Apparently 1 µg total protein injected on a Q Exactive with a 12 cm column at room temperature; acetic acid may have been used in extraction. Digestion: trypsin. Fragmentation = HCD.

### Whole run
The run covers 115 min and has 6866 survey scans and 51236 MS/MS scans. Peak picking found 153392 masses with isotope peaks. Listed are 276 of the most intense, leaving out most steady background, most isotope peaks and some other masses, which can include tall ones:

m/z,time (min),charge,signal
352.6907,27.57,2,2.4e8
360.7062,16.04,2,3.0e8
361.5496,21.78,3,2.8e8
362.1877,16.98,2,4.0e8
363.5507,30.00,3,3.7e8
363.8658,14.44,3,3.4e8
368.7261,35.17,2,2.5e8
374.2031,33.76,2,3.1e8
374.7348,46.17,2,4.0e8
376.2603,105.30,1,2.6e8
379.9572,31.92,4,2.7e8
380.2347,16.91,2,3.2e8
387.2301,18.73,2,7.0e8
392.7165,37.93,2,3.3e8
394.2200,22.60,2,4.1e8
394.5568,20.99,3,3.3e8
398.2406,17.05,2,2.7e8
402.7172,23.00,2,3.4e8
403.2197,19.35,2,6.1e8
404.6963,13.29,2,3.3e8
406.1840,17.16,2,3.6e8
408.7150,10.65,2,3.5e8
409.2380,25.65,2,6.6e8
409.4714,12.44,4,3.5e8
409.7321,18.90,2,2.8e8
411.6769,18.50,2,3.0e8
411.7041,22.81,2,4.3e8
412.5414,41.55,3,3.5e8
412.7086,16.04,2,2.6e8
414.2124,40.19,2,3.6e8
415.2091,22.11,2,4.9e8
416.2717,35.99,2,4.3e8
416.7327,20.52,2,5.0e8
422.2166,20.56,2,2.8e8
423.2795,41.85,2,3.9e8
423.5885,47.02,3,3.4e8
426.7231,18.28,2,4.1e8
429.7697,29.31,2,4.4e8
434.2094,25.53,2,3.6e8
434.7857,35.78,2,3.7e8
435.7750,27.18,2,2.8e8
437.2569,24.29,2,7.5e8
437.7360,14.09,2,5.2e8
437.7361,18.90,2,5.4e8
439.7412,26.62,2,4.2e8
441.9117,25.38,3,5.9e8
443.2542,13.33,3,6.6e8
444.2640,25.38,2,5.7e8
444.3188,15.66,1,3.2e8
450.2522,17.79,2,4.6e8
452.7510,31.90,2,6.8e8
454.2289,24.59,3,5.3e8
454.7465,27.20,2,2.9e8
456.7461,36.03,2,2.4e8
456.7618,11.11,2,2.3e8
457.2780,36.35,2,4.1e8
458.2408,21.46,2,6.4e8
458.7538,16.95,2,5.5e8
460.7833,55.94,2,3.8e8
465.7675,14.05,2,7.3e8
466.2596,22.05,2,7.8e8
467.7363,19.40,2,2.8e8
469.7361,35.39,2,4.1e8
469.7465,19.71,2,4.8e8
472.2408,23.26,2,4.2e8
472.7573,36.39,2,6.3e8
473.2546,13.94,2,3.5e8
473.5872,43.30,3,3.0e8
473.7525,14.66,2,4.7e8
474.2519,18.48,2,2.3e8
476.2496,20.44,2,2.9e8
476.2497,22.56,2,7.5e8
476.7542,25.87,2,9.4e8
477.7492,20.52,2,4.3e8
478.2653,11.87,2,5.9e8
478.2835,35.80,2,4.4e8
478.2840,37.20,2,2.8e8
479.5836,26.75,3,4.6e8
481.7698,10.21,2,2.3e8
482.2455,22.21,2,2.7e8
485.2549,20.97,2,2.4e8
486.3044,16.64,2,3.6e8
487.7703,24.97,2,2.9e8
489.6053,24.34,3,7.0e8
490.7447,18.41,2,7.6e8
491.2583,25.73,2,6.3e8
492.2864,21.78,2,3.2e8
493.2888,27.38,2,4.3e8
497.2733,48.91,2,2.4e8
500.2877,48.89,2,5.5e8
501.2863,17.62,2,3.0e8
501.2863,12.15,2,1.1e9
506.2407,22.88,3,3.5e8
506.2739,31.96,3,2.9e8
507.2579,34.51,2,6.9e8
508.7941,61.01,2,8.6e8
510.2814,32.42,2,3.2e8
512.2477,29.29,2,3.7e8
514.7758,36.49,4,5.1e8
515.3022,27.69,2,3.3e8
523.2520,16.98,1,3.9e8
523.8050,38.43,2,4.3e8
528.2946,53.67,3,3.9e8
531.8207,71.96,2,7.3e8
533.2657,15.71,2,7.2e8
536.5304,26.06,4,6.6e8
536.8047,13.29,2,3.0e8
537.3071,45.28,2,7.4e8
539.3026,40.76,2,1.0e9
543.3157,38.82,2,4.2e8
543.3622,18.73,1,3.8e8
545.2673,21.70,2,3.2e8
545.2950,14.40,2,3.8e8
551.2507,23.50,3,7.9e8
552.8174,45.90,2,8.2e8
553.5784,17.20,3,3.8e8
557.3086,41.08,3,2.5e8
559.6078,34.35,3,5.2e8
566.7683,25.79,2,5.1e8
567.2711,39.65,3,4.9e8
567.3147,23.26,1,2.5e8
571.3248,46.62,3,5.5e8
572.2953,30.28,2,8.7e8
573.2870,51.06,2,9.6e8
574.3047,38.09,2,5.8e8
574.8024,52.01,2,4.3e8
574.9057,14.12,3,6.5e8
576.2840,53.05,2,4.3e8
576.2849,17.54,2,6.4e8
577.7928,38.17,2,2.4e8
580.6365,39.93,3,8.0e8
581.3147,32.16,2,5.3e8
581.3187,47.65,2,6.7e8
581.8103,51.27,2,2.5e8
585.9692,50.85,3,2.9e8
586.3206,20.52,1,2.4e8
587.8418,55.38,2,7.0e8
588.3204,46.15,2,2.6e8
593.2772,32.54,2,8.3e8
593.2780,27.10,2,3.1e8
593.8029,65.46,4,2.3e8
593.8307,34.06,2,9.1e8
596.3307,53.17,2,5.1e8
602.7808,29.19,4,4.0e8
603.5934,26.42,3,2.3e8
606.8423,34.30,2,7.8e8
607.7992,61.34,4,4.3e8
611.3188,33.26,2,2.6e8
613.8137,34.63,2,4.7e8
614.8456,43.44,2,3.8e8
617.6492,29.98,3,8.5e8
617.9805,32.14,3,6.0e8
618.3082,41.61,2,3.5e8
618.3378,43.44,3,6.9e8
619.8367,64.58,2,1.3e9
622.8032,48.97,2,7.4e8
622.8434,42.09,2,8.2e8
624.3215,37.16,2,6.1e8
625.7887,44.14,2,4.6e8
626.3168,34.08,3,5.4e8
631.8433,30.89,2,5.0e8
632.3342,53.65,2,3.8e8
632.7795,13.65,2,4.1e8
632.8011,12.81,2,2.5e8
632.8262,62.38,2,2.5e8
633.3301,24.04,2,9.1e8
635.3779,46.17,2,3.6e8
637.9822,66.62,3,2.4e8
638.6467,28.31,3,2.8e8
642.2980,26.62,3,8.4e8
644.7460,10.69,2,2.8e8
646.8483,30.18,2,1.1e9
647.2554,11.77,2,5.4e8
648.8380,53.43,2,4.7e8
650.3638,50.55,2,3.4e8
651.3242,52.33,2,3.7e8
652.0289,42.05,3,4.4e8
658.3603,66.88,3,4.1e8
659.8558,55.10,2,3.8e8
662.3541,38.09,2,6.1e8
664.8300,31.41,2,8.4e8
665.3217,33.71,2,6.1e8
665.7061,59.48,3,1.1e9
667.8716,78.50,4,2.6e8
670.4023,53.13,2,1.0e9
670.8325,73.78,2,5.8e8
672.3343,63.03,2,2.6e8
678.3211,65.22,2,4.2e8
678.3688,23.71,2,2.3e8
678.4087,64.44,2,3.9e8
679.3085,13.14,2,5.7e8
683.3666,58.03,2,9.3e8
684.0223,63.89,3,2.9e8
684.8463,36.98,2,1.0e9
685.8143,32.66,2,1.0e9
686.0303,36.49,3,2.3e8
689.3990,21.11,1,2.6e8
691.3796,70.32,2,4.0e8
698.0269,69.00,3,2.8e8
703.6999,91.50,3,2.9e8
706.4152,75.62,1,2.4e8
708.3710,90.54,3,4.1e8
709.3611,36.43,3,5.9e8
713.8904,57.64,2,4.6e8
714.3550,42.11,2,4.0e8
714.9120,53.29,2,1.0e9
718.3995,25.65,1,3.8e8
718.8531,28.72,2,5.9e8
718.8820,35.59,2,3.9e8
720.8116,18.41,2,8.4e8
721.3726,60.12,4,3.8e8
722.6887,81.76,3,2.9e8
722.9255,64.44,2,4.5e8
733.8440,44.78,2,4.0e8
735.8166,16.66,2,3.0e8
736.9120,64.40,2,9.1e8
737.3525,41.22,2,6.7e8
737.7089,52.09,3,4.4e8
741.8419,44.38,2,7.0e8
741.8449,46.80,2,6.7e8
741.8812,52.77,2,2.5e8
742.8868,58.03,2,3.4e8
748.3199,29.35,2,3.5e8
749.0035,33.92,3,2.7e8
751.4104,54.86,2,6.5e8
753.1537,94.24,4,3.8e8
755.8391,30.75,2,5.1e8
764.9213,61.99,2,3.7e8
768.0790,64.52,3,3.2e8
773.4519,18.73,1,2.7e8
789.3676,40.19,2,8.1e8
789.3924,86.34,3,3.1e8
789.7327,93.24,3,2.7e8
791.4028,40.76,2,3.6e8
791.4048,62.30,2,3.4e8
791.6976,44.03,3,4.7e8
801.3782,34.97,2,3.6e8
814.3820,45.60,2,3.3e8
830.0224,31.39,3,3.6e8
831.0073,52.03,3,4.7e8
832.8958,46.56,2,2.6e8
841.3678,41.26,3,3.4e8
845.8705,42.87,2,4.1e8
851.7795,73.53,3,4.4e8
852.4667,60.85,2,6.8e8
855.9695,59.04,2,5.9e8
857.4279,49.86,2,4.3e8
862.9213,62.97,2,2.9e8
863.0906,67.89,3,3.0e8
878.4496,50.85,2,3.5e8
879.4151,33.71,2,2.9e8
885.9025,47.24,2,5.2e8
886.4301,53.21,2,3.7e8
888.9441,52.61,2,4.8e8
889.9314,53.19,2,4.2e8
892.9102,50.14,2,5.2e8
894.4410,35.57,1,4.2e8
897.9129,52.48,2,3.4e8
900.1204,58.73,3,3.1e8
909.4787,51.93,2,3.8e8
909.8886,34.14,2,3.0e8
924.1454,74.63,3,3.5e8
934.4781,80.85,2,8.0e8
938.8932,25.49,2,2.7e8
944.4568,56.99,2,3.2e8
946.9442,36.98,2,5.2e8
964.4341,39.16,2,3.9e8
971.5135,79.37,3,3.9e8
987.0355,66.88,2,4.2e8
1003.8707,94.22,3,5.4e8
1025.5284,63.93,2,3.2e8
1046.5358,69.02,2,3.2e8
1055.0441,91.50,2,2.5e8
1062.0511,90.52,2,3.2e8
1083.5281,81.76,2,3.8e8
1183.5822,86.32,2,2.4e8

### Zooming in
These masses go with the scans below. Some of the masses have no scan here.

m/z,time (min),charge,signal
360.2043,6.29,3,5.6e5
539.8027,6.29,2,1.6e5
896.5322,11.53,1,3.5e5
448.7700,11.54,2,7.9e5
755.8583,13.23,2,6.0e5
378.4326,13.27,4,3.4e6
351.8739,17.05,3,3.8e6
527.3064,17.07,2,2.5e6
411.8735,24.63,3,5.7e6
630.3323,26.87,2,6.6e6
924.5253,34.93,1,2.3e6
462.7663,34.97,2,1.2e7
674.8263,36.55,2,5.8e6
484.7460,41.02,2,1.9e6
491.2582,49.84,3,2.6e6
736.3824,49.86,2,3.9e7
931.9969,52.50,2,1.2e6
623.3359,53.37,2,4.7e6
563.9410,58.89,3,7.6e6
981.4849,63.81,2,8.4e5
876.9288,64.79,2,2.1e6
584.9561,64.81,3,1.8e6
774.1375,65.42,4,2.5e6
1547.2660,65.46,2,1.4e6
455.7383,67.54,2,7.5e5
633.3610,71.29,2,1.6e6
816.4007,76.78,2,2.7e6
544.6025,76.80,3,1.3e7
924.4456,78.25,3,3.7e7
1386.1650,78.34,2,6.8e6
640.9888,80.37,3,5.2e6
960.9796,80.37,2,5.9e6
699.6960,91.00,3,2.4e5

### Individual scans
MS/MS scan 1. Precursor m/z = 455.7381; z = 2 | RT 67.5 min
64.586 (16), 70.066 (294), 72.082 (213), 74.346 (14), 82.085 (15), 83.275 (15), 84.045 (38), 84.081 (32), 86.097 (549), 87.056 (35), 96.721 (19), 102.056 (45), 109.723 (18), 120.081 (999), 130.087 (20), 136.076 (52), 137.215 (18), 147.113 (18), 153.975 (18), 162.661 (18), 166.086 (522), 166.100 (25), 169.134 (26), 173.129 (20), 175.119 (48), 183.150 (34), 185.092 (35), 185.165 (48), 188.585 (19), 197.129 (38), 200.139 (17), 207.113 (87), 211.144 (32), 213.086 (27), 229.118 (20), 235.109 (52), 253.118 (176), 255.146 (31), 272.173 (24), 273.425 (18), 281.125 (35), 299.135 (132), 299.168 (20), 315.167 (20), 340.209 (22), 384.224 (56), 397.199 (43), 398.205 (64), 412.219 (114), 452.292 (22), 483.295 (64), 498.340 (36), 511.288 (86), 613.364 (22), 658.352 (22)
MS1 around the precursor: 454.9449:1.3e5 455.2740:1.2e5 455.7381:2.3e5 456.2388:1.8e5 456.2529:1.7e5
Rank 1: VPSNLFSF (confidence 95%)
Peak annotations:
166.086,y1 +F
253.118,y2 +S
197.129,b2 +VP
398.205,b4 +SN
511.288,b5 +L
658.352,b6 +F
235.109,y2-H2O
169.134,a2
483.295,a5
185.092,internal-PS
281.125,internal-PSN-H2O
299.135,internal-PSN
315.167,internal-SNL
412.219,internal-PSNL
70.066,immonium P
72.082,immonium V
86.097,immonium L/I
87.056,immonium N
120.081,immonium F

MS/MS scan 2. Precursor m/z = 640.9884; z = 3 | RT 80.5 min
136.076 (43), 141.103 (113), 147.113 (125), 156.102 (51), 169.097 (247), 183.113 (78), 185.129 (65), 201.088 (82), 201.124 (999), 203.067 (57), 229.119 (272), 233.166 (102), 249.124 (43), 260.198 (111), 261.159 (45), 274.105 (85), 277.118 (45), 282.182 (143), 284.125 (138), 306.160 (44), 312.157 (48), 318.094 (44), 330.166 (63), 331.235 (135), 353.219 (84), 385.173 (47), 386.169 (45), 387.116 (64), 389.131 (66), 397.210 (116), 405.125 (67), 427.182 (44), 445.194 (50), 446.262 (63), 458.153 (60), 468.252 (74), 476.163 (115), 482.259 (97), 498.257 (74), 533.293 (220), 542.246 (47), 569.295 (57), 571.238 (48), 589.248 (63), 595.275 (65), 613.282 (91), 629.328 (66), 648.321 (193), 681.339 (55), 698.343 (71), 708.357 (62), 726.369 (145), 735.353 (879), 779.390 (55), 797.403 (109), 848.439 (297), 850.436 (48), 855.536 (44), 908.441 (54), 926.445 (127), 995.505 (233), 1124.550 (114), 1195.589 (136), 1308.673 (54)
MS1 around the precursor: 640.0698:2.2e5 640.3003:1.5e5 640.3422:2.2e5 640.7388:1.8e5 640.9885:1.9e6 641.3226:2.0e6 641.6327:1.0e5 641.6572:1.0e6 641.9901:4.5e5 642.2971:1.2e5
Rank 1: DLTDPALAEFLSDSDALK (confidence 99%)
Peak annotations:
147.113,y1 +K
260.198,y2 +L
331.235,y3 +A
446.262,y4 +D
533.293,y5 +S
648.321,y6 +D
735.353,y7 +S
848.439,y8 +L
995.505,y9 +F
498.257,y9 2+
1124.550,y10 +E
1195.589,y11 +A
1308.673,y12 +L
229.119,b2 +DL
330.166,b3 +T
445.194,b4 +D
542.246,b5 +P
613.282,b6 +A
726.369,b7 +L
797.403,b8 +A
926.445,b9 +E
312.157,b3-H2O
427.182,b4-H2O
595.275,b6-H2O
708.357,b7-H2O
779.390,b8-H2O
908.441,b9-H2O
201.124,a2
141.103,internal-PA-CO
169.097,internal-PA
185.129,internal-AL
201.088,internal-AE
203.067,internal-SD
233.166,internal-FL-CO
249.124,internal-EF-CO
261.159,internal-FL
274.105,internal-SDA
277.118,internal-EF
282.182,internal-PAL
284.125,internal-DPA
318.094,internal-DSD
353.219,internal-PALA
385.173,internal-TDPA
389.131,internal-DSDA
397.210,internal-DPAL
405.125,internal-SDSD
482.259,internal-PALAE
629.328,internal-PALAEF

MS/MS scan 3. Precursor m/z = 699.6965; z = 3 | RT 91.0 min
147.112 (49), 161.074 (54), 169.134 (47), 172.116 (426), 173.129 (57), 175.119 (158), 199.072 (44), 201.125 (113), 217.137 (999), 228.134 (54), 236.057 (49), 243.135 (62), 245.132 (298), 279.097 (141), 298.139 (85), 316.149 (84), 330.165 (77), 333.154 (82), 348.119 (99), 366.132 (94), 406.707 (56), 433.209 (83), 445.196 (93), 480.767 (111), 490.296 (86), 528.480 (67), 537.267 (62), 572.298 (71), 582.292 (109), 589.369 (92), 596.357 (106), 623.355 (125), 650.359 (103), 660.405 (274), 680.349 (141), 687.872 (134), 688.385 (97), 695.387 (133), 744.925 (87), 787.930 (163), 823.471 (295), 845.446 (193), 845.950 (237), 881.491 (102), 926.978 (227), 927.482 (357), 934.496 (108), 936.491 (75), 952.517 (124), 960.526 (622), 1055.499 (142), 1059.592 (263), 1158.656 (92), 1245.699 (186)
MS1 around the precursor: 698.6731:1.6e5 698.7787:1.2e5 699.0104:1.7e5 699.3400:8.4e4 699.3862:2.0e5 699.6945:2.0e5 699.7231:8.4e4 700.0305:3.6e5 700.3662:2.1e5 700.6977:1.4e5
Rank 1: MLYDSLESVVHYAVTTLR (confidence 99%)
Peak annotations:
175.119,y1 +R
490.296,y4 +TTL
589.369,y5 +V
660.405,y6 +A
823.471,y7 +Y
960.526,y8 +H
480.767,y8 2+
1059.592,y9 +V
1158.656,y10 +V
1245.699,y11 +S
623.355,y11 2+
687.872,y12 2+ +E
787.930,y14 2+ +SL
845.446,y15 2+ +D
926.978,y16 2+ +Y
245.132,b2 +ML
217.137,a2
173.129,internal-SL-CO
201.125,internal-SL
243.135,internal-LE
279.097,internal-YD
298.139,internal-DSL-H2O
316.149,internal-DSL
330.165,internal-SLE
348.119,internal-YDS-H2O
366.132,internal-YDS
445.196,internal-DSLE
845.950,y15 2+ isotope
927.482,y16 2+ isotope

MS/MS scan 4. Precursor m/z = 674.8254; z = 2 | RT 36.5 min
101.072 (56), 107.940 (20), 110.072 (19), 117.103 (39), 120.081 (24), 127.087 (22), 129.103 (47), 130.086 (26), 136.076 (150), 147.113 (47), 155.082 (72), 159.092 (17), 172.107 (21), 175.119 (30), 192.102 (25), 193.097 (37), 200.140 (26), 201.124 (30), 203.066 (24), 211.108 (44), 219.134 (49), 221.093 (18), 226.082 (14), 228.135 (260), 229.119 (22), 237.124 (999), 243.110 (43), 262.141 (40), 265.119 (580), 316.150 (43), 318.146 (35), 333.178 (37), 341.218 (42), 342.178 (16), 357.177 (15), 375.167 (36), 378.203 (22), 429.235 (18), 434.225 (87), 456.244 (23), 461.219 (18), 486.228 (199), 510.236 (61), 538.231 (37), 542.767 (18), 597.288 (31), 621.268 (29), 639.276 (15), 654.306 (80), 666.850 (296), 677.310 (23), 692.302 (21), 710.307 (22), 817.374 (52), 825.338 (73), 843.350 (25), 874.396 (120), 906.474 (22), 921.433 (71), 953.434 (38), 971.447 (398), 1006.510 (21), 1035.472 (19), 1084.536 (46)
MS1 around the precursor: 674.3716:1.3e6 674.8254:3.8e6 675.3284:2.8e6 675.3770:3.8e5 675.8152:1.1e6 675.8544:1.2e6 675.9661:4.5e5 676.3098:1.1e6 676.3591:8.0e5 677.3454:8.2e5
Rank 1: TYLPGYGYTADK (confidence 99%)
Peak annotations:
147.113,y1 +K
262.141,y2 +D
333.178,y3 +A
434.225,y4 +T
597.288,y5 +Y
654.306,y6 +G
817.374,y7 +Y
874.396,y8 +G
971.447,y9 +P
486.228,y9 2+
1084.536,y10 +L
542.767,y10 2+
265.119,b2 +TY
378.203,b3 +L
129.103,y1-H2O
130.086,y1-NH3
316.150,y3-NH3
953.434,y9-H2O
237.124,a2
127.087,internal-PG-CO
155.082,internal-PG
193.097,internal-GY-CO
221.093,internal-GY
318.146,internal-PGY
375.167,internal-PGYG
538.231,internal-PGYGY
639.276,internal-PGYGYT
136.076,immonium Y

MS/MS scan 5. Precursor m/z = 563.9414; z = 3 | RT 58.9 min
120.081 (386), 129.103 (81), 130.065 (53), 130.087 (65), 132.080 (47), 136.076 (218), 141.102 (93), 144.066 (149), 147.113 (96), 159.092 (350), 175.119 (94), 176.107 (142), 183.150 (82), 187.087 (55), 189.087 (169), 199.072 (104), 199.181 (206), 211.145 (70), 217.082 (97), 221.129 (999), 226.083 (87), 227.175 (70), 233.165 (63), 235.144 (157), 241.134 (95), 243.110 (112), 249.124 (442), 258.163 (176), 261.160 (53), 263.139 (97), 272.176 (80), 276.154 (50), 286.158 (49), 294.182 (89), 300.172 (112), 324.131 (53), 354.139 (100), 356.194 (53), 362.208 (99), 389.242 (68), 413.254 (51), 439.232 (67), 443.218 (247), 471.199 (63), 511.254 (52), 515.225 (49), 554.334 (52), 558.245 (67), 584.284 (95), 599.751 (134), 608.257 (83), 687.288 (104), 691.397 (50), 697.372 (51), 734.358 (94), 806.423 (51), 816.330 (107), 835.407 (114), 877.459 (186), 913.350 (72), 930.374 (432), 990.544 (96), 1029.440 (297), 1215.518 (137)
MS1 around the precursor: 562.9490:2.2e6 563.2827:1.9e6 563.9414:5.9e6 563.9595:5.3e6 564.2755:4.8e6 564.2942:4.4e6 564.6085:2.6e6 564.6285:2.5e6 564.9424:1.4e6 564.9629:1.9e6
Rank 1: TFLIWVNEEDHMR (confidence 99%)
Peak annotations:
175.119,y1 +R
443.218,y3 +HM
558.245,y4 +D
687.288,y5 +E
816.330,y6 +E
930.374,y7 +N
1029.440,y8 +V
515.225,y8 2+
1215.518,y9 +W
249.124,b2 +TF
362.208,b3 +L
913.350,y7-NH3
599.751,y9-NH3 2+
221.129,a2
199.181,internal-LI-CO
227.175,internal-LI
233.165,internal-FL-CO
261.160,internal-FL
272.176,internal-IW-CO
300.172,internal-IW
413.254,internal-LIW
120.081,immonium F
159.092,immonium W
Probable second peptide in the scan: DTQNQLIADHFLFK [z=3] - y1 147.113, b2 217.082, y2 294.182, y4 554.334, y5 691.397, y6 806.423, y7 877.459, y8 990.544

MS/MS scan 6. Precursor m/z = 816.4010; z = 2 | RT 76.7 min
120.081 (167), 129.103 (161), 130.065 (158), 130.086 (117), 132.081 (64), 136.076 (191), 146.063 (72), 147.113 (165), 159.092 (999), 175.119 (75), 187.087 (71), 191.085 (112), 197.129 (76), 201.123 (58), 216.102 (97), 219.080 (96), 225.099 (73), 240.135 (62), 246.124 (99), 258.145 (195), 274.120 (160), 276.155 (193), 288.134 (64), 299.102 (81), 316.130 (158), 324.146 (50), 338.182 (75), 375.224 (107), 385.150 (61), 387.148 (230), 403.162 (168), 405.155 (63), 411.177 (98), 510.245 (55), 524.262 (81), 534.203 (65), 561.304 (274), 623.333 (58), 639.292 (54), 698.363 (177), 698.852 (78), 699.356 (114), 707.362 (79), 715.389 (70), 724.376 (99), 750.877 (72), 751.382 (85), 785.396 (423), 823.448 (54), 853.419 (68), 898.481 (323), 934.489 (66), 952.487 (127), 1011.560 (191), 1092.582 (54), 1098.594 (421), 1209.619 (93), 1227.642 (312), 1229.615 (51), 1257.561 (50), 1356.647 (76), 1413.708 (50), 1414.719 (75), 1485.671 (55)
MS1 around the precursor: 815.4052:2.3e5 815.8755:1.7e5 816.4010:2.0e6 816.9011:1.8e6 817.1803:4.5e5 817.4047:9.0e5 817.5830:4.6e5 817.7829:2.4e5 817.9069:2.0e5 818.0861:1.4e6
Rank 1: MSWESLLSHWVEK (confidence 99%)
Peak annotations:
147.113,y1 +K
276.155,y2 +E
375.224,y3 +V
561.304,y4 +W
698.363,y5 +H
785.396,y6 +S
898.481,y7 +L
1011.560,y8 +L
1098.594,y9 +S
1227.642,y10 +E
1413.708,y11 +W
707.362,y11 2+
750.877,y12 2+ +S
219.080,b2 +MS
405.155,b3 +W
534.203,b4 +E
1257.561,b10
1356.647,b11 +V
1485.671,b12 +E
129.103,y1-H2O
130.086,y1-NH3
258.145,y2-H2O
1209.619,y10-H2O
698.852,y11-NH3 2+
387.148,b3-H2O
191.085,a2
201.123,internal-SL
225.099,internal-SH
246.124,internal-SW-CO
274.120,internal-SW
288.134,internal-WE-CO
316.130,internal-WE
324.146,internal-HW
338.182,internal-LSH
385.150,internal-SWE-H2O
403.162,internal-SWE
411.177,internal-SHW
510.245,internal-SHWV
524.262,internal-LSHW
159.092,immonium W
699.356,y11-NH3 2+ isotope
751.382,y12 2+ isotope
1414.719,y11 isotope

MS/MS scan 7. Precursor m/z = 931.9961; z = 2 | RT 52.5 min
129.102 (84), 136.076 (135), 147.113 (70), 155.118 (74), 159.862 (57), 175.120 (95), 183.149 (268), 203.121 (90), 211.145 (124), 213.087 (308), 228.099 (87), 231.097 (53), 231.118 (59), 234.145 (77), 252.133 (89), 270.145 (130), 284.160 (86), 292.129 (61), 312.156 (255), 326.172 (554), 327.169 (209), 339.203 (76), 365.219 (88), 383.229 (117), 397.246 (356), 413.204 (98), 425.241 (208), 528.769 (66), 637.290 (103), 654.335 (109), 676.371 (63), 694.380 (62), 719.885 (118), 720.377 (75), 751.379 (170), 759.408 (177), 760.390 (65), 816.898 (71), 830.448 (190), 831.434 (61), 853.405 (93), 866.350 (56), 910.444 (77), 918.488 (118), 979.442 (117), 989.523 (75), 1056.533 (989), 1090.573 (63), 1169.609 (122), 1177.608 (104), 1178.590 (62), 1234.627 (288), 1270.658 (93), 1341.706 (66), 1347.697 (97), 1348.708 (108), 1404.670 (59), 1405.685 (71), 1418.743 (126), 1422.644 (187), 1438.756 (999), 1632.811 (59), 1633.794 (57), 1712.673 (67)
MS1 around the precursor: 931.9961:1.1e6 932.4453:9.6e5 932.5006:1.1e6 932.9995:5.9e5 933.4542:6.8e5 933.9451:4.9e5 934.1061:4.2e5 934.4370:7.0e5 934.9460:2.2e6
Rank 1: LPDVPATLPEAPSGELTR (confidence 99%)
Peak annotations:
175.120,y1 +R
759.408,y7
830.448,y8 +A
1056.533,y10 +PE
528.769,y10 2+
1169.609,y11 +L
1270.658,y12 +T
1341.706,y13 +A
1438.756,y14 +P
719.885,y14 2+
211.145,b2 +LP
326.172,b3 +D
425.241,b4 +V
694.380,b7 +PAT
676.371,b7-H2O
183.149,a2
397.246,a4
213.087,internal-PD
252.133,internal-PAT-H2O
270.145,internal-PAT
312.156,internal-PDV
383.229,internal-PATL

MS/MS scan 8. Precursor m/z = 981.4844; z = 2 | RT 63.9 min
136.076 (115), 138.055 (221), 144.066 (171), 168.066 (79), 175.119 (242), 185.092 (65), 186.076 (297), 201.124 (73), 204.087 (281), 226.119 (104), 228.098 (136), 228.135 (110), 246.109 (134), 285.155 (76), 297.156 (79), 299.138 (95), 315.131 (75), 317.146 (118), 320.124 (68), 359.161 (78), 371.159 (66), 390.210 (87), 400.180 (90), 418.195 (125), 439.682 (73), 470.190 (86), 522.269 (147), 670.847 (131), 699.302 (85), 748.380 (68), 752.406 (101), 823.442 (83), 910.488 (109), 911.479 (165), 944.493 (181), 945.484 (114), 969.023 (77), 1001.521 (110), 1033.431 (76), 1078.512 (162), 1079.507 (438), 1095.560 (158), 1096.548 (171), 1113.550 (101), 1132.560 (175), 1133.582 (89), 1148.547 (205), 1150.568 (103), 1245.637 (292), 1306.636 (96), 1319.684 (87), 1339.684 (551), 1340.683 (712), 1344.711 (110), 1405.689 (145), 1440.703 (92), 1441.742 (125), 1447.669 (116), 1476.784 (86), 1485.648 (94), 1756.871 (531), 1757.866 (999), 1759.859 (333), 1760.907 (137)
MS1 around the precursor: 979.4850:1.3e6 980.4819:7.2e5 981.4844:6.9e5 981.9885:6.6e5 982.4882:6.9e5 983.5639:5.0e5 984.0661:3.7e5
Rank 1: QDATAMVISTPPIDAFER (confidence 90%)
Peak annotations:
175.119,y1 +R
522.269,y4 +AFE
944.493,y8
1132.560,y10 +ST
1245.637,y11 +I
1344.711,y12 +V
315.131,b3 +QDA
1440.703,b14
470.190,b5-NH3
699.302,b7-H2O

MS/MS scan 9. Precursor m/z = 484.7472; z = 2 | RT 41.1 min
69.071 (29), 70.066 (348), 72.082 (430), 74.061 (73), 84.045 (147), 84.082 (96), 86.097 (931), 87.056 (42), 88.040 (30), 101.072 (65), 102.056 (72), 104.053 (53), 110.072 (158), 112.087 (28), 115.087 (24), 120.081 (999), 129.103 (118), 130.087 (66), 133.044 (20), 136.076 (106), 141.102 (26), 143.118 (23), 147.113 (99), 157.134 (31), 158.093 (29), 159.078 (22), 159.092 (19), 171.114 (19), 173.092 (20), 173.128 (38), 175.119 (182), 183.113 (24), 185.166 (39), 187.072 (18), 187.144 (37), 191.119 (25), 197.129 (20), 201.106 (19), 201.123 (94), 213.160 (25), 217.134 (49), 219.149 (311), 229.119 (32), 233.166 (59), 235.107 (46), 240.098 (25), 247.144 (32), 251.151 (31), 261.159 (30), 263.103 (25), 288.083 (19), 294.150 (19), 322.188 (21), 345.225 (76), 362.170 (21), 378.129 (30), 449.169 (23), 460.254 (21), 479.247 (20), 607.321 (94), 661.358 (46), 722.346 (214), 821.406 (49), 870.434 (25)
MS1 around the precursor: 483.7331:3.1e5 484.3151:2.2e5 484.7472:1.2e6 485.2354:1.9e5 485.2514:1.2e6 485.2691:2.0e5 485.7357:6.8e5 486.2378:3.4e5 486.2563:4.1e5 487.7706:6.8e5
Rank 1: FVDFDAVR (confidence 99%)
Peak annotations:
175.119,y1 +R
345.225,y3 +AV
460.254,y4 +D
607.321,y5 +F
722.346,y6 +D
821.406,y7 +V
247.144,b2 +FV
362.170,b3 +D
158.093,y1-NH3
219.149,a2
143.118,internal-AV-CO
159.078,internal-DA-CO
171.114,internal-AV
187.072,internal-DA
235.107,internal-DF-CO
263.103,internal-DF
378.129,internal-DFD
449.169,internal-DFDA
72.082,immonium V
88.040,immonium D
112.087,immonium R-NH3
120.081,immonium F

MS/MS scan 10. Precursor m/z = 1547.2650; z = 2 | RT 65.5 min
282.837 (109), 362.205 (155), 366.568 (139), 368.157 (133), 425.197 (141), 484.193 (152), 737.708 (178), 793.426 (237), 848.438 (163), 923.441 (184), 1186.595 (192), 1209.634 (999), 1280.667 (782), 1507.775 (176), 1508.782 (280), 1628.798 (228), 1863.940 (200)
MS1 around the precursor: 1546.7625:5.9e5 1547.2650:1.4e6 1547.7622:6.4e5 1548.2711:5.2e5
Rank 1: EIEAEQQLSSDNLQGAVAPTFAGFQVTNK at M+1 (confidence 50%) / EIEAEQQLSSDN(+0.98)LQGAVAPTFAGFQVTNK (confidence 5%) / anything else (confidence 45%)
The extra dalton could be deamidation or an isotope peak.
Peak annotations (first sequence):
362.205,y3 +TNK
793.426,y7
1209.634,y11
1280.667,y12 +A
1507.775,y15 +GAV
425.197,b4-H2O
923.441,b8-H2O
1508.782,y15 isotope

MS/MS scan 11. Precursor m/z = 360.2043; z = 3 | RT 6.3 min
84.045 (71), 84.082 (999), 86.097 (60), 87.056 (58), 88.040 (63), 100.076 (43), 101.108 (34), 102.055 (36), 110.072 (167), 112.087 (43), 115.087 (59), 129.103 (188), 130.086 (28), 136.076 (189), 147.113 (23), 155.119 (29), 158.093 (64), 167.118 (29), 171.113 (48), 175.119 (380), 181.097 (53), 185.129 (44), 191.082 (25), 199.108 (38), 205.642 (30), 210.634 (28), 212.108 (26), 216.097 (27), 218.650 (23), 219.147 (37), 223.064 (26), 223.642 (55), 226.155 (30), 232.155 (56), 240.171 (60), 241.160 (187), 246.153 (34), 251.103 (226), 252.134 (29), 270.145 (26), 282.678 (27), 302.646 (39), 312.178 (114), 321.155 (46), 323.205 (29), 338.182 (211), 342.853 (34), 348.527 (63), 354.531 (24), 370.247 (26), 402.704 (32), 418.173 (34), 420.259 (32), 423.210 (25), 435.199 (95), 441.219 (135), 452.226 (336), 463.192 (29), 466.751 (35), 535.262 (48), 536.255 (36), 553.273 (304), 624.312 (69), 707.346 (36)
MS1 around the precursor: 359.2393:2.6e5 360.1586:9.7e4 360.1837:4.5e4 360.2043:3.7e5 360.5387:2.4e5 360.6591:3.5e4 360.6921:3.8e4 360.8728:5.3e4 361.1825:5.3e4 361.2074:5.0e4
Rank 1: KKPTATNYR (confidence 99%)
Peak annotations:
175.119,y1 +R
338.182,y2 +Y
452.226,y3 +N
553.273,y4 +T
624.312,y5 +A
129.103,b2 2+ +KK
158.093,y1-NH3
321.155,y2-NH3
435.199,y3-NH3
535.262,y4-H2O
707.346,y6-H2O
402.704,y7-H2O 2+
466.751,y8-H2O 2+
240.171,b2-NH3
219.147,b4-H2O 2+
101.108,a1
354.531,prec-NH3 3+
171.113,internal-PT-CO
181.097,internal-PT-H2O
199.108,internal-PT
216.097,internal-TN
226.155,internal-KP
252.134,internal-PTA-H2O
270.145,internal-PTA
84.082,immonium K-NH3
87.056,immonium N
112.087,immonium R-NH3
136.076,immonium Y

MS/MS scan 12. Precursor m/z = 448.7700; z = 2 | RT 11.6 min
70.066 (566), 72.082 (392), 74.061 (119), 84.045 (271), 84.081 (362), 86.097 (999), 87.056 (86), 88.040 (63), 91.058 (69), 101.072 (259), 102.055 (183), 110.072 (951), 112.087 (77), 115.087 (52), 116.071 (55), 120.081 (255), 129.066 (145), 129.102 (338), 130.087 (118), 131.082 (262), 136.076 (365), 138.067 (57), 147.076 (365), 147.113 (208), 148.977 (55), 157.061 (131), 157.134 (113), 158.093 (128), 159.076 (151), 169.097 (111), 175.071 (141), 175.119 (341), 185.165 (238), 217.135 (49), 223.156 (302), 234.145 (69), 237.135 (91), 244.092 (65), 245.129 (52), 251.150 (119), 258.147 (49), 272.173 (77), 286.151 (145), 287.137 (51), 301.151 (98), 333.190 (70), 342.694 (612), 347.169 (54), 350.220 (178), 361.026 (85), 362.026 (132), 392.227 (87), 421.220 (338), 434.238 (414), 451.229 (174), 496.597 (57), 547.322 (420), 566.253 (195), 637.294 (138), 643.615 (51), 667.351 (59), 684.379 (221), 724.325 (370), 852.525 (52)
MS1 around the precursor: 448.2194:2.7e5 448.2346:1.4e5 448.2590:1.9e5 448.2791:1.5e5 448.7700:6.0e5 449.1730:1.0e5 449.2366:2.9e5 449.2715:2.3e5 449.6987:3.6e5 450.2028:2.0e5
Rank 1: IVHITSAR (confidence 99%)
Peak annotations:
175.119,y1 +R
333.190,y3 +SA
434.238,y4 +T
547.322,y5 +I
684.379,y6 +H
342.694,y6 2+
392.227,y7 2+ +V
350.220,b3 +IVH
158.093,y1-NH3
667.351,y6-NH3
185.165,a2
72.082,immonium V
74.061,immonium T
86.097,immonium L/I
110.072,immonium H
112.087,immonium R-NH3

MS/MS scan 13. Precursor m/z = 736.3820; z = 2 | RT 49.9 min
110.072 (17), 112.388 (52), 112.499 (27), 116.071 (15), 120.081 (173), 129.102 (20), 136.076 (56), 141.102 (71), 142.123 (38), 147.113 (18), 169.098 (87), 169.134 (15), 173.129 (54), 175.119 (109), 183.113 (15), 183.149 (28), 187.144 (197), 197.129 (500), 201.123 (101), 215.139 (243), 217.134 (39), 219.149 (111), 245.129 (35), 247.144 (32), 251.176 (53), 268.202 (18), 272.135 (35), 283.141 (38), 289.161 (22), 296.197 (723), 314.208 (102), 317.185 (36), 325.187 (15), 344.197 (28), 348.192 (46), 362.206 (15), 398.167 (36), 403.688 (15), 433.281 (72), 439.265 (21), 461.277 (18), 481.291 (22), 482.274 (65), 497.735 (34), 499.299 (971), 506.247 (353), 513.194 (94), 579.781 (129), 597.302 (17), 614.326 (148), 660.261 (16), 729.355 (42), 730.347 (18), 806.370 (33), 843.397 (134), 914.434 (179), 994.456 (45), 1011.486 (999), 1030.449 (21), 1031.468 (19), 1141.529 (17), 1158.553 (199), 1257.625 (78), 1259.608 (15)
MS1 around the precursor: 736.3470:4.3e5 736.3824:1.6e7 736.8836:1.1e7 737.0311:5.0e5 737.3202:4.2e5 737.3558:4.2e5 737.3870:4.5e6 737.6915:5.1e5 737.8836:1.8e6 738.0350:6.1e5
Rank 1: ITVFPANDDPLNR (confidence 99%)
Peak annotations:
175.119,y1 +R
289.161,y2 +N
499.299,y4 +PL
614.326,y5 +D
729.355,y6 +D
843.397,y7 +N
914.434,y8 +A
1011.486,y9 +P
506.247,y9 2+
1158.553,y10 +F
579.781,y10 2+
1257.625,y11 +V
215.139,b2 +IT
314.208,b3 +V
461.277,b4 +F
272.135,y2-NH3
481.291,y4-H2O
482.274,y4-NH3
597.302,y5-NH3
994.456,y9-NH3
497.735,y9-NH3 2+
1141.529,y10-NH3
197.129,b2-H2O
296.197,b3-H2O
187.144,a2
433.281,a4
141.102,internal-PA-CO
169.098,internal-PA
173.129,internal-TV-CO
183.113,internal-TV-H2O
201.123,internal-TV
217.134,internal-FP-CO
219.149,internal-VF-CO
245.129,internal-FP
247.144,internal-VF
283.141,internal-PAN
325.187,internal-PLN
344.197,internal-VFP
348.192,internal-TVF
398.167,internal-PAND
513.194,internal-PANDD
120.081,immonium F

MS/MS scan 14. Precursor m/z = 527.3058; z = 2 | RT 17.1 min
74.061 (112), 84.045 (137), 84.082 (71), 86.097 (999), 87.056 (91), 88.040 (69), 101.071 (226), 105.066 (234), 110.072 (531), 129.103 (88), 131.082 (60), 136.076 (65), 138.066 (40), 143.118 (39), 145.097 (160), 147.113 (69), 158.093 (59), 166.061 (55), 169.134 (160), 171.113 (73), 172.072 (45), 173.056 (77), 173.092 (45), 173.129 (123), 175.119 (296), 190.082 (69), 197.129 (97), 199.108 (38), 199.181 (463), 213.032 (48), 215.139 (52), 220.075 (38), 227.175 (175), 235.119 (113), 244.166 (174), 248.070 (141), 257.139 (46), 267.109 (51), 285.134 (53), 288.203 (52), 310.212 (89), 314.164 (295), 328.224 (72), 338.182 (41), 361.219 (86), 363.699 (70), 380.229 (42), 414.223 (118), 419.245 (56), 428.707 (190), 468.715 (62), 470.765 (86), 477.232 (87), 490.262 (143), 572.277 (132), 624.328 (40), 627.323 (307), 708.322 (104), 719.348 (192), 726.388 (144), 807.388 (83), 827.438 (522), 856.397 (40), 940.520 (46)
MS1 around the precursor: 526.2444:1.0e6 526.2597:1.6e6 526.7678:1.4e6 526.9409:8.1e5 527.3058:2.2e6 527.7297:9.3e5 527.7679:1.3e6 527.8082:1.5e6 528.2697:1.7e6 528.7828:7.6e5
Rank 1: IITVHESVR (confidence 99%)
Peak annotations:
175.119,y1 +R
361.219,y3 +SV
490.262,y4 +E
627.323,y5 +H
314.164,y5 2+
726.388,y6 +V
363.699,y6 2+
827.438,y7 +T
414.223,y7 2+
940.520,y8 +I
470.765,y8 2+
227.175,b2 +II
328.224,b3 +T
158.093,y1-NH3
310.212,b3-H2O
199.181,a2
197.129,internal-IT-H2O
215.139,internal-IT
267.109,internal-HE
338.182,internal-TVH
74.061,immonium T
84.045,immonium E-H2O
86.097,immonium L/I
110.072,immonium H

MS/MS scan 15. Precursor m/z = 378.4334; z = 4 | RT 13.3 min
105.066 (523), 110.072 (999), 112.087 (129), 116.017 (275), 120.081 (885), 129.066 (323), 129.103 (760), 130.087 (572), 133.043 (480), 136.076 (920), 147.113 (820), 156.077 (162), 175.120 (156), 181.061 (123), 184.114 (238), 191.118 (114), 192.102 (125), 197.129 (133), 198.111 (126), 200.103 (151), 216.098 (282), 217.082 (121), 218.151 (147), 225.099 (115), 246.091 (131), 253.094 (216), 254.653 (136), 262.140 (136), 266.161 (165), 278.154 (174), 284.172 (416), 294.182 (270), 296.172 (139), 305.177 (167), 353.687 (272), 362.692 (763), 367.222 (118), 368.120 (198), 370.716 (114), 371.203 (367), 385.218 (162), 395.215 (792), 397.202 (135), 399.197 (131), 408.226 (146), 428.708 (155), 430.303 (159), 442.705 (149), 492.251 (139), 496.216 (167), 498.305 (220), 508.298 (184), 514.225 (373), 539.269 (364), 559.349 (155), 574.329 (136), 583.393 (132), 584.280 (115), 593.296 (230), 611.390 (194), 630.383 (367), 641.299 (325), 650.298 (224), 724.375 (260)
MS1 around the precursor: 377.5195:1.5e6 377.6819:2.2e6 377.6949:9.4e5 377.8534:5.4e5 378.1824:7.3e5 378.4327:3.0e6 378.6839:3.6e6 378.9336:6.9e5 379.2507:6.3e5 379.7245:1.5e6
Rank 1: RTHLTDC(+57.02)LDDHK (confidence 99%)
Peak annotations:
147.113,y1 +K
284.172,y2 +H
399.197,y3 +D
200.103,y3 2+
514.225,y4 +D
395.215,b3 +RTH
198.111,b3 2+
508.298,b4 +L
254.653,b4 2+
305.177,b5 2+ +T
724.375,b6 +D
362.692,b6 2+
442.705,b7 2+ +C(+57.02)
129.103,y1-H2O
130.087,y1-NH3
266.161,y2-H2O
496.216,y4-H2O
296.172,b5-H2O 2+
353.687,b6-H2O 2+
367.222,a3
368.120,internal-DDH
110.072,immonium H
112.087,immonium R-NH3
133.043,immonium C(cam)

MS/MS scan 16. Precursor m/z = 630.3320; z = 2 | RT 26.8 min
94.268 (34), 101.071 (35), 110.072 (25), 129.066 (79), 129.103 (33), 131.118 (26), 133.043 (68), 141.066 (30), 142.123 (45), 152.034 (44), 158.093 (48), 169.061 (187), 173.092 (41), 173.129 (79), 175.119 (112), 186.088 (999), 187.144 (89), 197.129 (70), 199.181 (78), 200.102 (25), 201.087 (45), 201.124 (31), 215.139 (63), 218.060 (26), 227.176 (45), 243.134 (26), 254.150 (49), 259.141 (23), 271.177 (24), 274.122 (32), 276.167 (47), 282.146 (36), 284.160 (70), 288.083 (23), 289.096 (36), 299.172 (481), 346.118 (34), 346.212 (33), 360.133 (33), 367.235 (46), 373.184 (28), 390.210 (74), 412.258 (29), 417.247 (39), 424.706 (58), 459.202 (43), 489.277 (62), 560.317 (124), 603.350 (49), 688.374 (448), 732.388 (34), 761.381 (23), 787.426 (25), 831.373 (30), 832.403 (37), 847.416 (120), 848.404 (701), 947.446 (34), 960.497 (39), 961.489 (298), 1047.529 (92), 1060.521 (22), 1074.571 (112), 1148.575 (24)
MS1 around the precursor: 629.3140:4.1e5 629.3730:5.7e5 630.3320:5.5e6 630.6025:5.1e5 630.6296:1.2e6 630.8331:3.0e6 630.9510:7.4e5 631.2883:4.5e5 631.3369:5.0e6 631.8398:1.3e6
Rank 1: GQLLC(+57.02)GAAVNTR (confidence 99%)
Peak annotations:
175.119,y1 +R
276.167,y2 +T
390.210,y3 +N
489.277,y4 +V
560.317,y5 +A
688.374,y7 +GA
848.404,y8 +C(+57.02)
424.706,y8 2+
961.489,y9 +L
1074.571,y10 +L
186.088,b2 +GQ
299.172,b3 +L
412.258,b4 +L
259.141,y2-NH3
373.184,y3-NH3
831.373,y8-NH3
169.061,b2-NH3
282.146,b3-NH3
158.093,a2
271.177,a3
129.066,internal-GA
199.181,internal-LL-CO
200.102,internal-GAA
218.060,internal-C(+57.02)G
227.176,internal-LL
274.122,internal-LC(+57.02)
289.096,internal-C(+57.02)GA
360.133,internal-C(+57.02)GAA
101.071,immonium Q
133.043,immonium C(cam)

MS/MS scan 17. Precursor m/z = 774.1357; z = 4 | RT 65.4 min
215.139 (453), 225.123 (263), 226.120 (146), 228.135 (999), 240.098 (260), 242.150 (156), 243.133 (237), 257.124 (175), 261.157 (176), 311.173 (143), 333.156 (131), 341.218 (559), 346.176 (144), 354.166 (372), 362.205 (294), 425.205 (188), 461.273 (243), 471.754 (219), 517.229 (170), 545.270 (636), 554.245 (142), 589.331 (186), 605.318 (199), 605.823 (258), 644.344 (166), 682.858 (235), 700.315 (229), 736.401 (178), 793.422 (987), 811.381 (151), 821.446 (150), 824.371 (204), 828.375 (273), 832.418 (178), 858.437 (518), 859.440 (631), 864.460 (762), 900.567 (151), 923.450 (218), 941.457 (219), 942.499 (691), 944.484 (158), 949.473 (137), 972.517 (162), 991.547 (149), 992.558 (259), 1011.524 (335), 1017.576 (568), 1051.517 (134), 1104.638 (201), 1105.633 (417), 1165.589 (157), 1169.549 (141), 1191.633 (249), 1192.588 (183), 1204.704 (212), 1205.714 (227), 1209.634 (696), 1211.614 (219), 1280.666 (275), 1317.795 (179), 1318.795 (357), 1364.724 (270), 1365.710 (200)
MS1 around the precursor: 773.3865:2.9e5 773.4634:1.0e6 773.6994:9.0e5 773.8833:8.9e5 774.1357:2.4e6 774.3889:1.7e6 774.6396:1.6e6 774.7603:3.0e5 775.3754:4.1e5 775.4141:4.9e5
Rank 1: EIEAEQQLSSDNLQGAVAPTFAGFQVTNK at M+1 (confidence 80%) / EIEAEQQLSSDN(+0.98)LQGAVAPTFAGFQVTNK (confidence 15%)
The extra dalton could be deamidation or an isotope peak.
Peak annotations (first sequence):
261.157,y2 +NK
362.205,y3 +T
461.273,y4 +V
589.331,y5 +Q
736.401,y6 +F
793.422,y7 +G
864.460,y8 +A
1011.524,y9 +F
1209.634,y11 +PT
605.318,y11 2+
1280.666,y12 +A
243.133,b2 +EI
700.315,b6
828.375,b7 +Q
941.457,b8 +L
225.123,b2-H2O
354.166,b3-H2O
425.205,b4-H2O
554.245,b5-H2O
923.450,b8-H2O
215.139,a2
228.135,internal-GAV
242.150,internal-AVA
257.124,internal-QGA
333.156,internal-GFQ
346.176,internal-PTF
605.823,y11 2+ isotope

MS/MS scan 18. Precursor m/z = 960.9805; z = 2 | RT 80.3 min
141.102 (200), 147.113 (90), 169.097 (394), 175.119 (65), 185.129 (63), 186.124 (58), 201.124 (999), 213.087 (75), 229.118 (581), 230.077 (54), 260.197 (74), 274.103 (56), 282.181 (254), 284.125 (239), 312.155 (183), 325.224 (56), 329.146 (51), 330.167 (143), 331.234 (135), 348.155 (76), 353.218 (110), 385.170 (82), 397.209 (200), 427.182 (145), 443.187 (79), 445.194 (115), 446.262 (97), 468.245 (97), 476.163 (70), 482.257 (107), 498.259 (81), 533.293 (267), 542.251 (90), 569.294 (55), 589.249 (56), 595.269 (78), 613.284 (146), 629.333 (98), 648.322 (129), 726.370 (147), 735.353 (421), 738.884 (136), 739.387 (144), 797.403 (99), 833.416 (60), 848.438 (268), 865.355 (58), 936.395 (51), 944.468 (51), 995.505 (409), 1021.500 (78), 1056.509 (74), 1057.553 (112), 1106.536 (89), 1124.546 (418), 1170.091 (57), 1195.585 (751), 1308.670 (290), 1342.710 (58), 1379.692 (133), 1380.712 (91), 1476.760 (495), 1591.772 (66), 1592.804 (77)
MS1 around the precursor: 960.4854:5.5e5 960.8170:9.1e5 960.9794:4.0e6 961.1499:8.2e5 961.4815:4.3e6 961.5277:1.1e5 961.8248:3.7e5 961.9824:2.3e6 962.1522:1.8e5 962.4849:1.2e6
Same neutral mass as scan 2, at another charge and at about the same time. Recurring here: scan 2's y6, y7, y8, y9, y9 2+, y10, y11 and y12.
Rank 1: DLTDPALAEFLSDSDALK (confidence 99%)
Peak annotations:
147.113,y1 +K
260.197,y2 +L
331.234,y3 +A
446.262,y4 +D
533.293,y5 +S
648.322,y6 +D
735.353,y7 +S
848.438,y8 +L
995.505,y9 +F
498.259,y9 2+
1124.546,y10 +E
1195.585,y11 +A
1308.670,y12 +L
1476.760,y14 +PA
738.884,y14 2+
229.118,b2 +DL
330.167,b3 +T
445.194,b4 +D
542.251,b5 +P
613.284,b6 +A
726.370,b7 +L
797.403,b8 +A
1106.536,y10-H2O
312.155,b3-H2O
427.182,b4-H2O
595.269,b6-H2O
201.124,a2
141.102,internal-PA-CO
169.097,internal-PA
185.129,internal-AL
213.087,internal-DP
274.103,internal-SDA
282.181,internal-PAL
284.125,internal-DPA
348.155,internal-AEF
353.218,internal-PALA
385.170,internal-TDPA
397.209,internal-DPAL
629.333,internal-PALAEF
739.387,y14 2+ isotope

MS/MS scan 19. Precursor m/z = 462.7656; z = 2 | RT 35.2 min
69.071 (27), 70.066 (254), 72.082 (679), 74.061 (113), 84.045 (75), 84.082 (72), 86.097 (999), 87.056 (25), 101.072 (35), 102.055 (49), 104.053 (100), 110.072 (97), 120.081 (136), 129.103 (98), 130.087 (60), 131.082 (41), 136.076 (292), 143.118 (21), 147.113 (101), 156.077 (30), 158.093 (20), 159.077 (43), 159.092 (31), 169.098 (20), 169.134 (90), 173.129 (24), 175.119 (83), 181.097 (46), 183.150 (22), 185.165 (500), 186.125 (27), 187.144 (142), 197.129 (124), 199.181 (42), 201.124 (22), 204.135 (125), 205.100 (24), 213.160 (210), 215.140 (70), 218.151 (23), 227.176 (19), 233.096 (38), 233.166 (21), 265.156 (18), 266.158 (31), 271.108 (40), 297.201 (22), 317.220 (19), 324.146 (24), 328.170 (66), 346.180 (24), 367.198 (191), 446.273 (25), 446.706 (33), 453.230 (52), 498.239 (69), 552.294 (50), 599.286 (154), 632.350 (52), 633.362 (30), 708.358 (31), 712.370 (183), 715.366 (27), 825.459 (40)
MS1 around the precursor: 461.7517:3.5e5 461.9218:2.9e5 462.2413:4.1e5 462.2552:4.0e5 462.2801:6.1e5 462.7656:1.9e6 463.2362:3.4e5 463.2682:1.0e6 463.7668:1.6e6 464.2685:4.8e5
Rank 1: VLITMYGK (confidence 99%)
Peak annotations:
147.113,y1 +K
204.135,y2 +G
367.198,y3 +Y
498.239,y4 +M
599.286,y5 +T
712.370,y6 +I
825.459,y7 +L
213.160,b2 +VL
129.103,y1-H2O
130.087,y1-NH3
186.125,y2-H2O
185.165,a2
187.144,internal-IT-CO
197.129,internal-IT-H2O
199.181,internal-LI-CO
205.100,internal-TM-CO
215.140,internal-IT
227.176,internal-LI
233.096,internal-TM
328.170,internal-ITM-H2O
346.180,internal-ITM
72.082,immonium V
74.061,immonium T
84.082,immonium K-NH3
86.097,immonium L/I
104.053,immonium M
136.076,immonium Y

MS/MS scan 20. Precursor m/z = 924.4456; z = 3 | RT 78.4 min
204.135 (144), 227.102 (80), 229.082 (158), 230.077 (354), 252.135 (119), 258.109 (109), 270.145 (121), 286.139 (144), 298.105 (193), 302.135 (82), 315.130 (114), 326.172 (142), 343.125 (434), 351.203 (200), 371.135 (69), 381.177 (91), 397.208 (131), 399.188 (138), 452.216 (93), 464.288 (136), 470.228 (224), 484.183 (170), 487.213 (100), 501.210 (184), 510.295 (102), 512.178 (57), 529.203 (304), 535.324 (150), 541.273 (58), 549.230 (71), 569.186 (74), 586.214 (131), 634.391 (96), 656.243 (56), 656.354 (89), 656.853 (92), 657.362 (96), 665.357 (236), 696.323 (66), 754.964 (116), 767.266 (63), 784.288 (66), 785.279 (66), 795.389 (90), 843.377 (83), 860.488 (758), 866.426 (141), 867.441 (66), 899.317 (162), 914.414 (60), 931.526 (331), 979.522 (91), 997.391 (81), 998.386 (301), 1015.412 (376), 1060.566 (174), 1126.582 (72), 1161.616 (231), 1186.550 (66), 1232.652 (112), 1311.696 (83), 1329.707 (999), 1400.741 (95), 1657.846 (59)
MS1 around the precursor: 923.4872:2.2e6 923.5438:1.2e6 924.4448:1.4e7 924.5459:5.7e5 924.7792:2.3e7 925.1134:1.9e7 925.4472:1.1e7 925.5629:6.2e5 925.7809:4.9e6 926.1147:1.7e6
Rank 1: (+42.01)-ADNWGSENVVADAAPATEAPEVALFGK (confidence 99%)
Peak annotations:
204.135,y2 +GK
351.203,y3 +F
464.288,y4 +L
535.324,y5 +A
634.391,y6 +V
860.488,y8 +PE
931.526,y9 +A
1060.566,y10 +E
1161.616,y11 +T
1232.652,y12 +A
1329.707,y13 +P
665.357,y13 2+
1400.741,y14 +A
1657.846,y17 +ADA
229.082,b2 +(+42.01)-AD
343.125,b3 +N
529.203,b4 +W
1015.412,b9
1311.696,y13-H2O
656.354,y13-H2O 2+
512.178,b4-NH3
784.288,b7-H2O
785.279,b7-NH3
899.317,b8-NH3
998.386,b9-NH3
315.130,a3
501.210,a4
227.102,internal-PE
230.077,internal-DN
252.135,internal-PAT-H2O
258.109,internal-ADA
270.145,internal-PAT
286.139,internal-VAD
302.135,internal-ATE
326.172,internal-PEV
397.208,internal-APEV
399.188,internal-PATE
470.228,internal-PATEA
510.295,internal-PEVAL
657.362,internal-PEVALF
656.853,y13-H2O 2+ isotope

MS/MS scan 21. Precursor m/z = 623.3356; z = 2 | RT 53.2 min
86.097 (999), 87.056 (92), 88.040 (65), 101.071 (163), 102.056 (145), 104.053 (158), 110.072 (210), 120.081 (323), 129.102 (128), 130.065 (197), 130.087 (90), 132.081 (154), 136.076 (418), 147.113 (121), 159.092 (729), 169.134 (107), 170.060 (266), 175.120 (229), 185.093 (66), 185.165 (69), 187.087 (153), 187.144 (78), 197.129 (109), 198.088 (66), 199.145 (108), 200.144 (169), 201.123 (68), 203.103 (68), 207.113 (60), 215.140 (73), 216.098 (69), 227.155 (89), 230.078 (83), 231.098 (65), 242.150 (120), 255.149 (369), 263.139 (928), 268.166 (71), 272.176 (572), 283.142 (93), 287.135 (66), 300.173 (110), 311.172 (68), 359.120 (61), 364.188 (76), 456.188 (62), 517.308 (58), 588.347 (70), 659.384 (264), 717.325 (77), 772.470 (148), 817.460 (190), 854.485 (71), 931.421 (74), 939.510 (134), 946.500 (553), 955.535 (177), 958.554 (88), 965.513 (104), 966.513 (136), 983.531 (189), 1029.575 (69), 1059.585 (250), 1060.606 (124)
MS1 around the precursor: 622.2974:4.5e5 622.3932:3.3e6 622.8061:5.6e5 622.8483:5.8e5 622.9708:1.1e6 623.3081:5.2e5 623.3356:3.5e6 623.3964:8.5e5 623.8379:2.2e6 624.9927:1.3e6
Rank 1: WLETRPVTPF (confidence 60%) / WIETRPVTPF (confidence 40%)
These differ only by I and L, which have the same mass.
Peak annotations (first sequence):
263.139,y2 +PF
364.188,y3 +T
817.460,y7
946.500,y8 +E
1059.585,y9 +L
300.173,b2 +WL
983.531,b8
965.513,b8-H2O
966.513,b8-NH3
272.176,a2
955.535,a8
169.134,internal-PV-CO
197.129,internal-PV
201.123,internal-VT
203.103,internal-ET-CO
231.098,internal-ET
86.097,immonium L/I
102.056,immonium E
120.081,immonium F
159.092,immonium W

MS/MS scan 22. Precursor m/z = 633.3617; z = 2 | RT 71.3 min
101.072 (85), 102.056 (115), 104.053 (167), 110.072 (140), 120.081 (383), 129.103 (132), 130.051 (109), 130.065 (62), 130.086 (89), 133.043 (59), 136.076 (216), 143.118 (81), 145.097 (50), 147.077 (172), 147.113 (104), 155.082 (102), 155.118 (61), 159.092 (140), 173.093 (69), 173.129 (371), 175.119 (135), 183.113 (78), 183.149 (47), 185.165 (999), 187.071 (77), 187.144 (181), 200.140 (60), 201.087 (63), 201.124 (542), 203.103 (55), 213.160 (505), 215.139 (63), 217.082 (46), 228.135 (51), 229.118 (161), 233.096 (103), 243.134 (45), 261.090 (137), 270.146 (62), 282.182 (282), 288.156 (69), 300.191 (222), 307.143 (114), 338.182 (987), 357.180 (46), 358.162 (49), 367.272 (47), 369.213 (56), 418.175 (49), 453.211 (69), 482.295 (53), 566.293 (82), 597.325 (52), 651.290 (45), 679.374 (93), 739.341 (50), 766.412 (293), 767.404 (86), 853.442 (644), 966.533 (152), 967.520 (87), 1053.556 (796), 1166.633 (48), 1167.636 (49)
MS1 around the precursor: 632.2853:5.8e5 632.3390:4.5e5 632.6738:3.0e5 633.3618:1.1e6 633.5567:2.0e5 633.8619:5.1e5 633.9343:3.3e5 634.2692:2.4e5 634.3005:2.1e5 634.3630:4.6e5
Rank 1: VLSLSSLLDYR (confidence 99%)
Peak annotations:
175.119,y1 +R
338.182,y2 +Y
453.211,y3 +D
566.293,y4 +L
679.374,y5 +L
766.412,y6 +S
853.442,y7 +S
966.533,y8 +L
1053.556,y9 +S
1166.633,y10 +L
213.160,b2 +VL
300.191,b3 +S
282.182,b3-H2O
482.295,b5-H2O
185.165,a2
173.129,internal-LS-CO
183.113,internal-LS-H2O
201.124,internal-LS
229.118,internal-LD
270.146,internal-SLS-H2O
288.156,internal-SLS
136.076,immonium Y
1167.636,y10 isotope

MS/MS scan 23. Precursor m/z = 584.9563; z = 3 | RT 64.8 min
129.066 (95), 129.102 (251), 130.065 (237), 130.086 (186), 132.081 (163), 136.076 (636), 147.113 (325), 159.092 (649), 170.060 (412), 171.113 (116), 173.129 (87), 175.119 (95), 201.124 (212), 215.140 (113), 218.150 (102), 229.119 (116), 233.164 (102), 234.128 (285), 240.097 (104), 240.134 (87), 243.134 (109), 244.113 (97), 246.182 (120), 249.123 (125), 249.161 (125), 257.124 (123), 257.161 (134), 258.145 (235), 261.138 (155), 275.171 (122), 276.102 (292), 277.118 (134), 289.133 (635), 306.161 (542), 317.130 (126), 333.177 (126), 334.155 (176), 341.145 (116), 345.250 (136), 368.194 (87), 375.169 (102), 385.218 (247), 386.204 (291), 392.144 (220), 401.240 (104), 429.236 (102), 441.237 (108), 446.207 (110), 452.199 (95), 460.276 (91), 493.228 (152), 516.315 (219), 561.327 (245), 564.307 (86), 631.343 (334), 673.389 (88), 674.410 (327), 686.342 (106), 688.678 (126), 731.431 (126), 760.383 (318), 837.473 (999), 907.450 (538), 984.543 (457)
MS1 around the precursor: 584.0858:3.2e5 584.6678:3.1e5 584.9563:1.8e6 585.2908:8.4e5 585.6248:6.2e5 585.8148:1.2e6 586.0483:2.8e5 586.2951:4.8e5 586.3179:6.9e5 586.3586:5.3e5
Rank 1: SGMVAAESIFEDIQQK (confidence 99%)
Peak annotations:
147.113,y1 +K
275.171,y2 +Q
516.315,y4 +IQ
631.343,y5 +D
760.383,y6 +E
907.450,y7 +F
276.102,b3 +SGM
375.169,b4 +V
446.207,b5 +A
129.102,y1-H2O
130.086,y1-NH3
257.161,y2-H2O
258.145,y2-NH3
385.218,y3-H2O
386.204,y3-NH3
392.144,internal-FED

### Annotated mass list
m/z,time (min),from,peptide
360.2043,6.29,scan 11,KKPTATNYR
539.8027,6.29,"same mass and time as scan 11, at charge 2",KKPTATNYR
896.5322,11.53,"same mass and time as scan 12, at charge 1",IVHITSAR
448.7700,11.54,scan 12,IVHITSAR
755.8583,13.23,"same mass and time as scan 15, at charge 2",RTHLTDC(+57.02)LDDHK
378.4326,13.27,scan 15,RTHLTDC(+57.02)LDDHK
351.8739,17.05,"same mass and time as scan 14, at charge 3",IITVHESVR
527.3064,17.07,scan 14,IITVHESVR
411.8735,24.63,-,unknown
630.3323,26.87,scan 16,GQLLC(+57.02)GAAVNTR
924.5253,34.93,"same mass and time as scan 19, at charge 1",VLITMYGK
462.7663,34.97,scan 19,VLITMYGK
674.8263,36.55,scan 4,TYLPGYGYTADK
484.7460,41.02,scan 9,FVDFDAVR
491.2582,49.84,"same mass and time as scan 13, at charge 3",ITVFPANDDPLNR
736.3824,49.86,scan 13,ITVFPANDDPLNR
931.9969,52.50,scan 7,LPDVPATLPEAPSGELTR
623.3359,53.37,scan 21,WLETRPVTPF (I or L uncertain)
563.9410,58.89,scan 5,TFLIWVNEEDHMR
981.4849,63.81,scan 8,QDATAMVISTPPIDAFER
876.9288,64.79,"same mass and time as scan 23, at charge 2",SGMVAAESIFEDIQQK
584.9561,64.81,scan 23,SGMVAAESIFEDIQQK
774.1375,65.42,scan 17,EIEAEQQLSSDNLQGAVAPTFAGFQVTNK at M+1 (uncertain)
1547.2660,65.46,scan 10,EIEAEQQLSSDNLQGAVAPTFAGFQVTNK at M+1 (only a guess)
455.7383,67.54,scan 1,VPSNLFSF
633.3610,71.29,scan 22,VLSLSSLLDYR
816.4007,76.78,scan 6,MSWESLLSHWVEK
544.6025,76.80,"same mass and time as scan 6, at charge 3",MSWESLLSHWVEK
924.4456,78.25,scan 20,(+42.01)-ADNWGSENVVADAAPATEAPEVALFGK
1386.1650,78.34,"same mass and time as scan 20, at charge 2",(+42.01)-ADNWGSENVVADAAPATEAPEVALFGK
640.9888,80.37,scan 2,DLTDPALAEFLSDSDALK
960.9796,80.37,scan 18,DLTDPALAEFLSDSDALK
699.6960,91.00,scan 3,MLYDSLESVVHYAVTTLR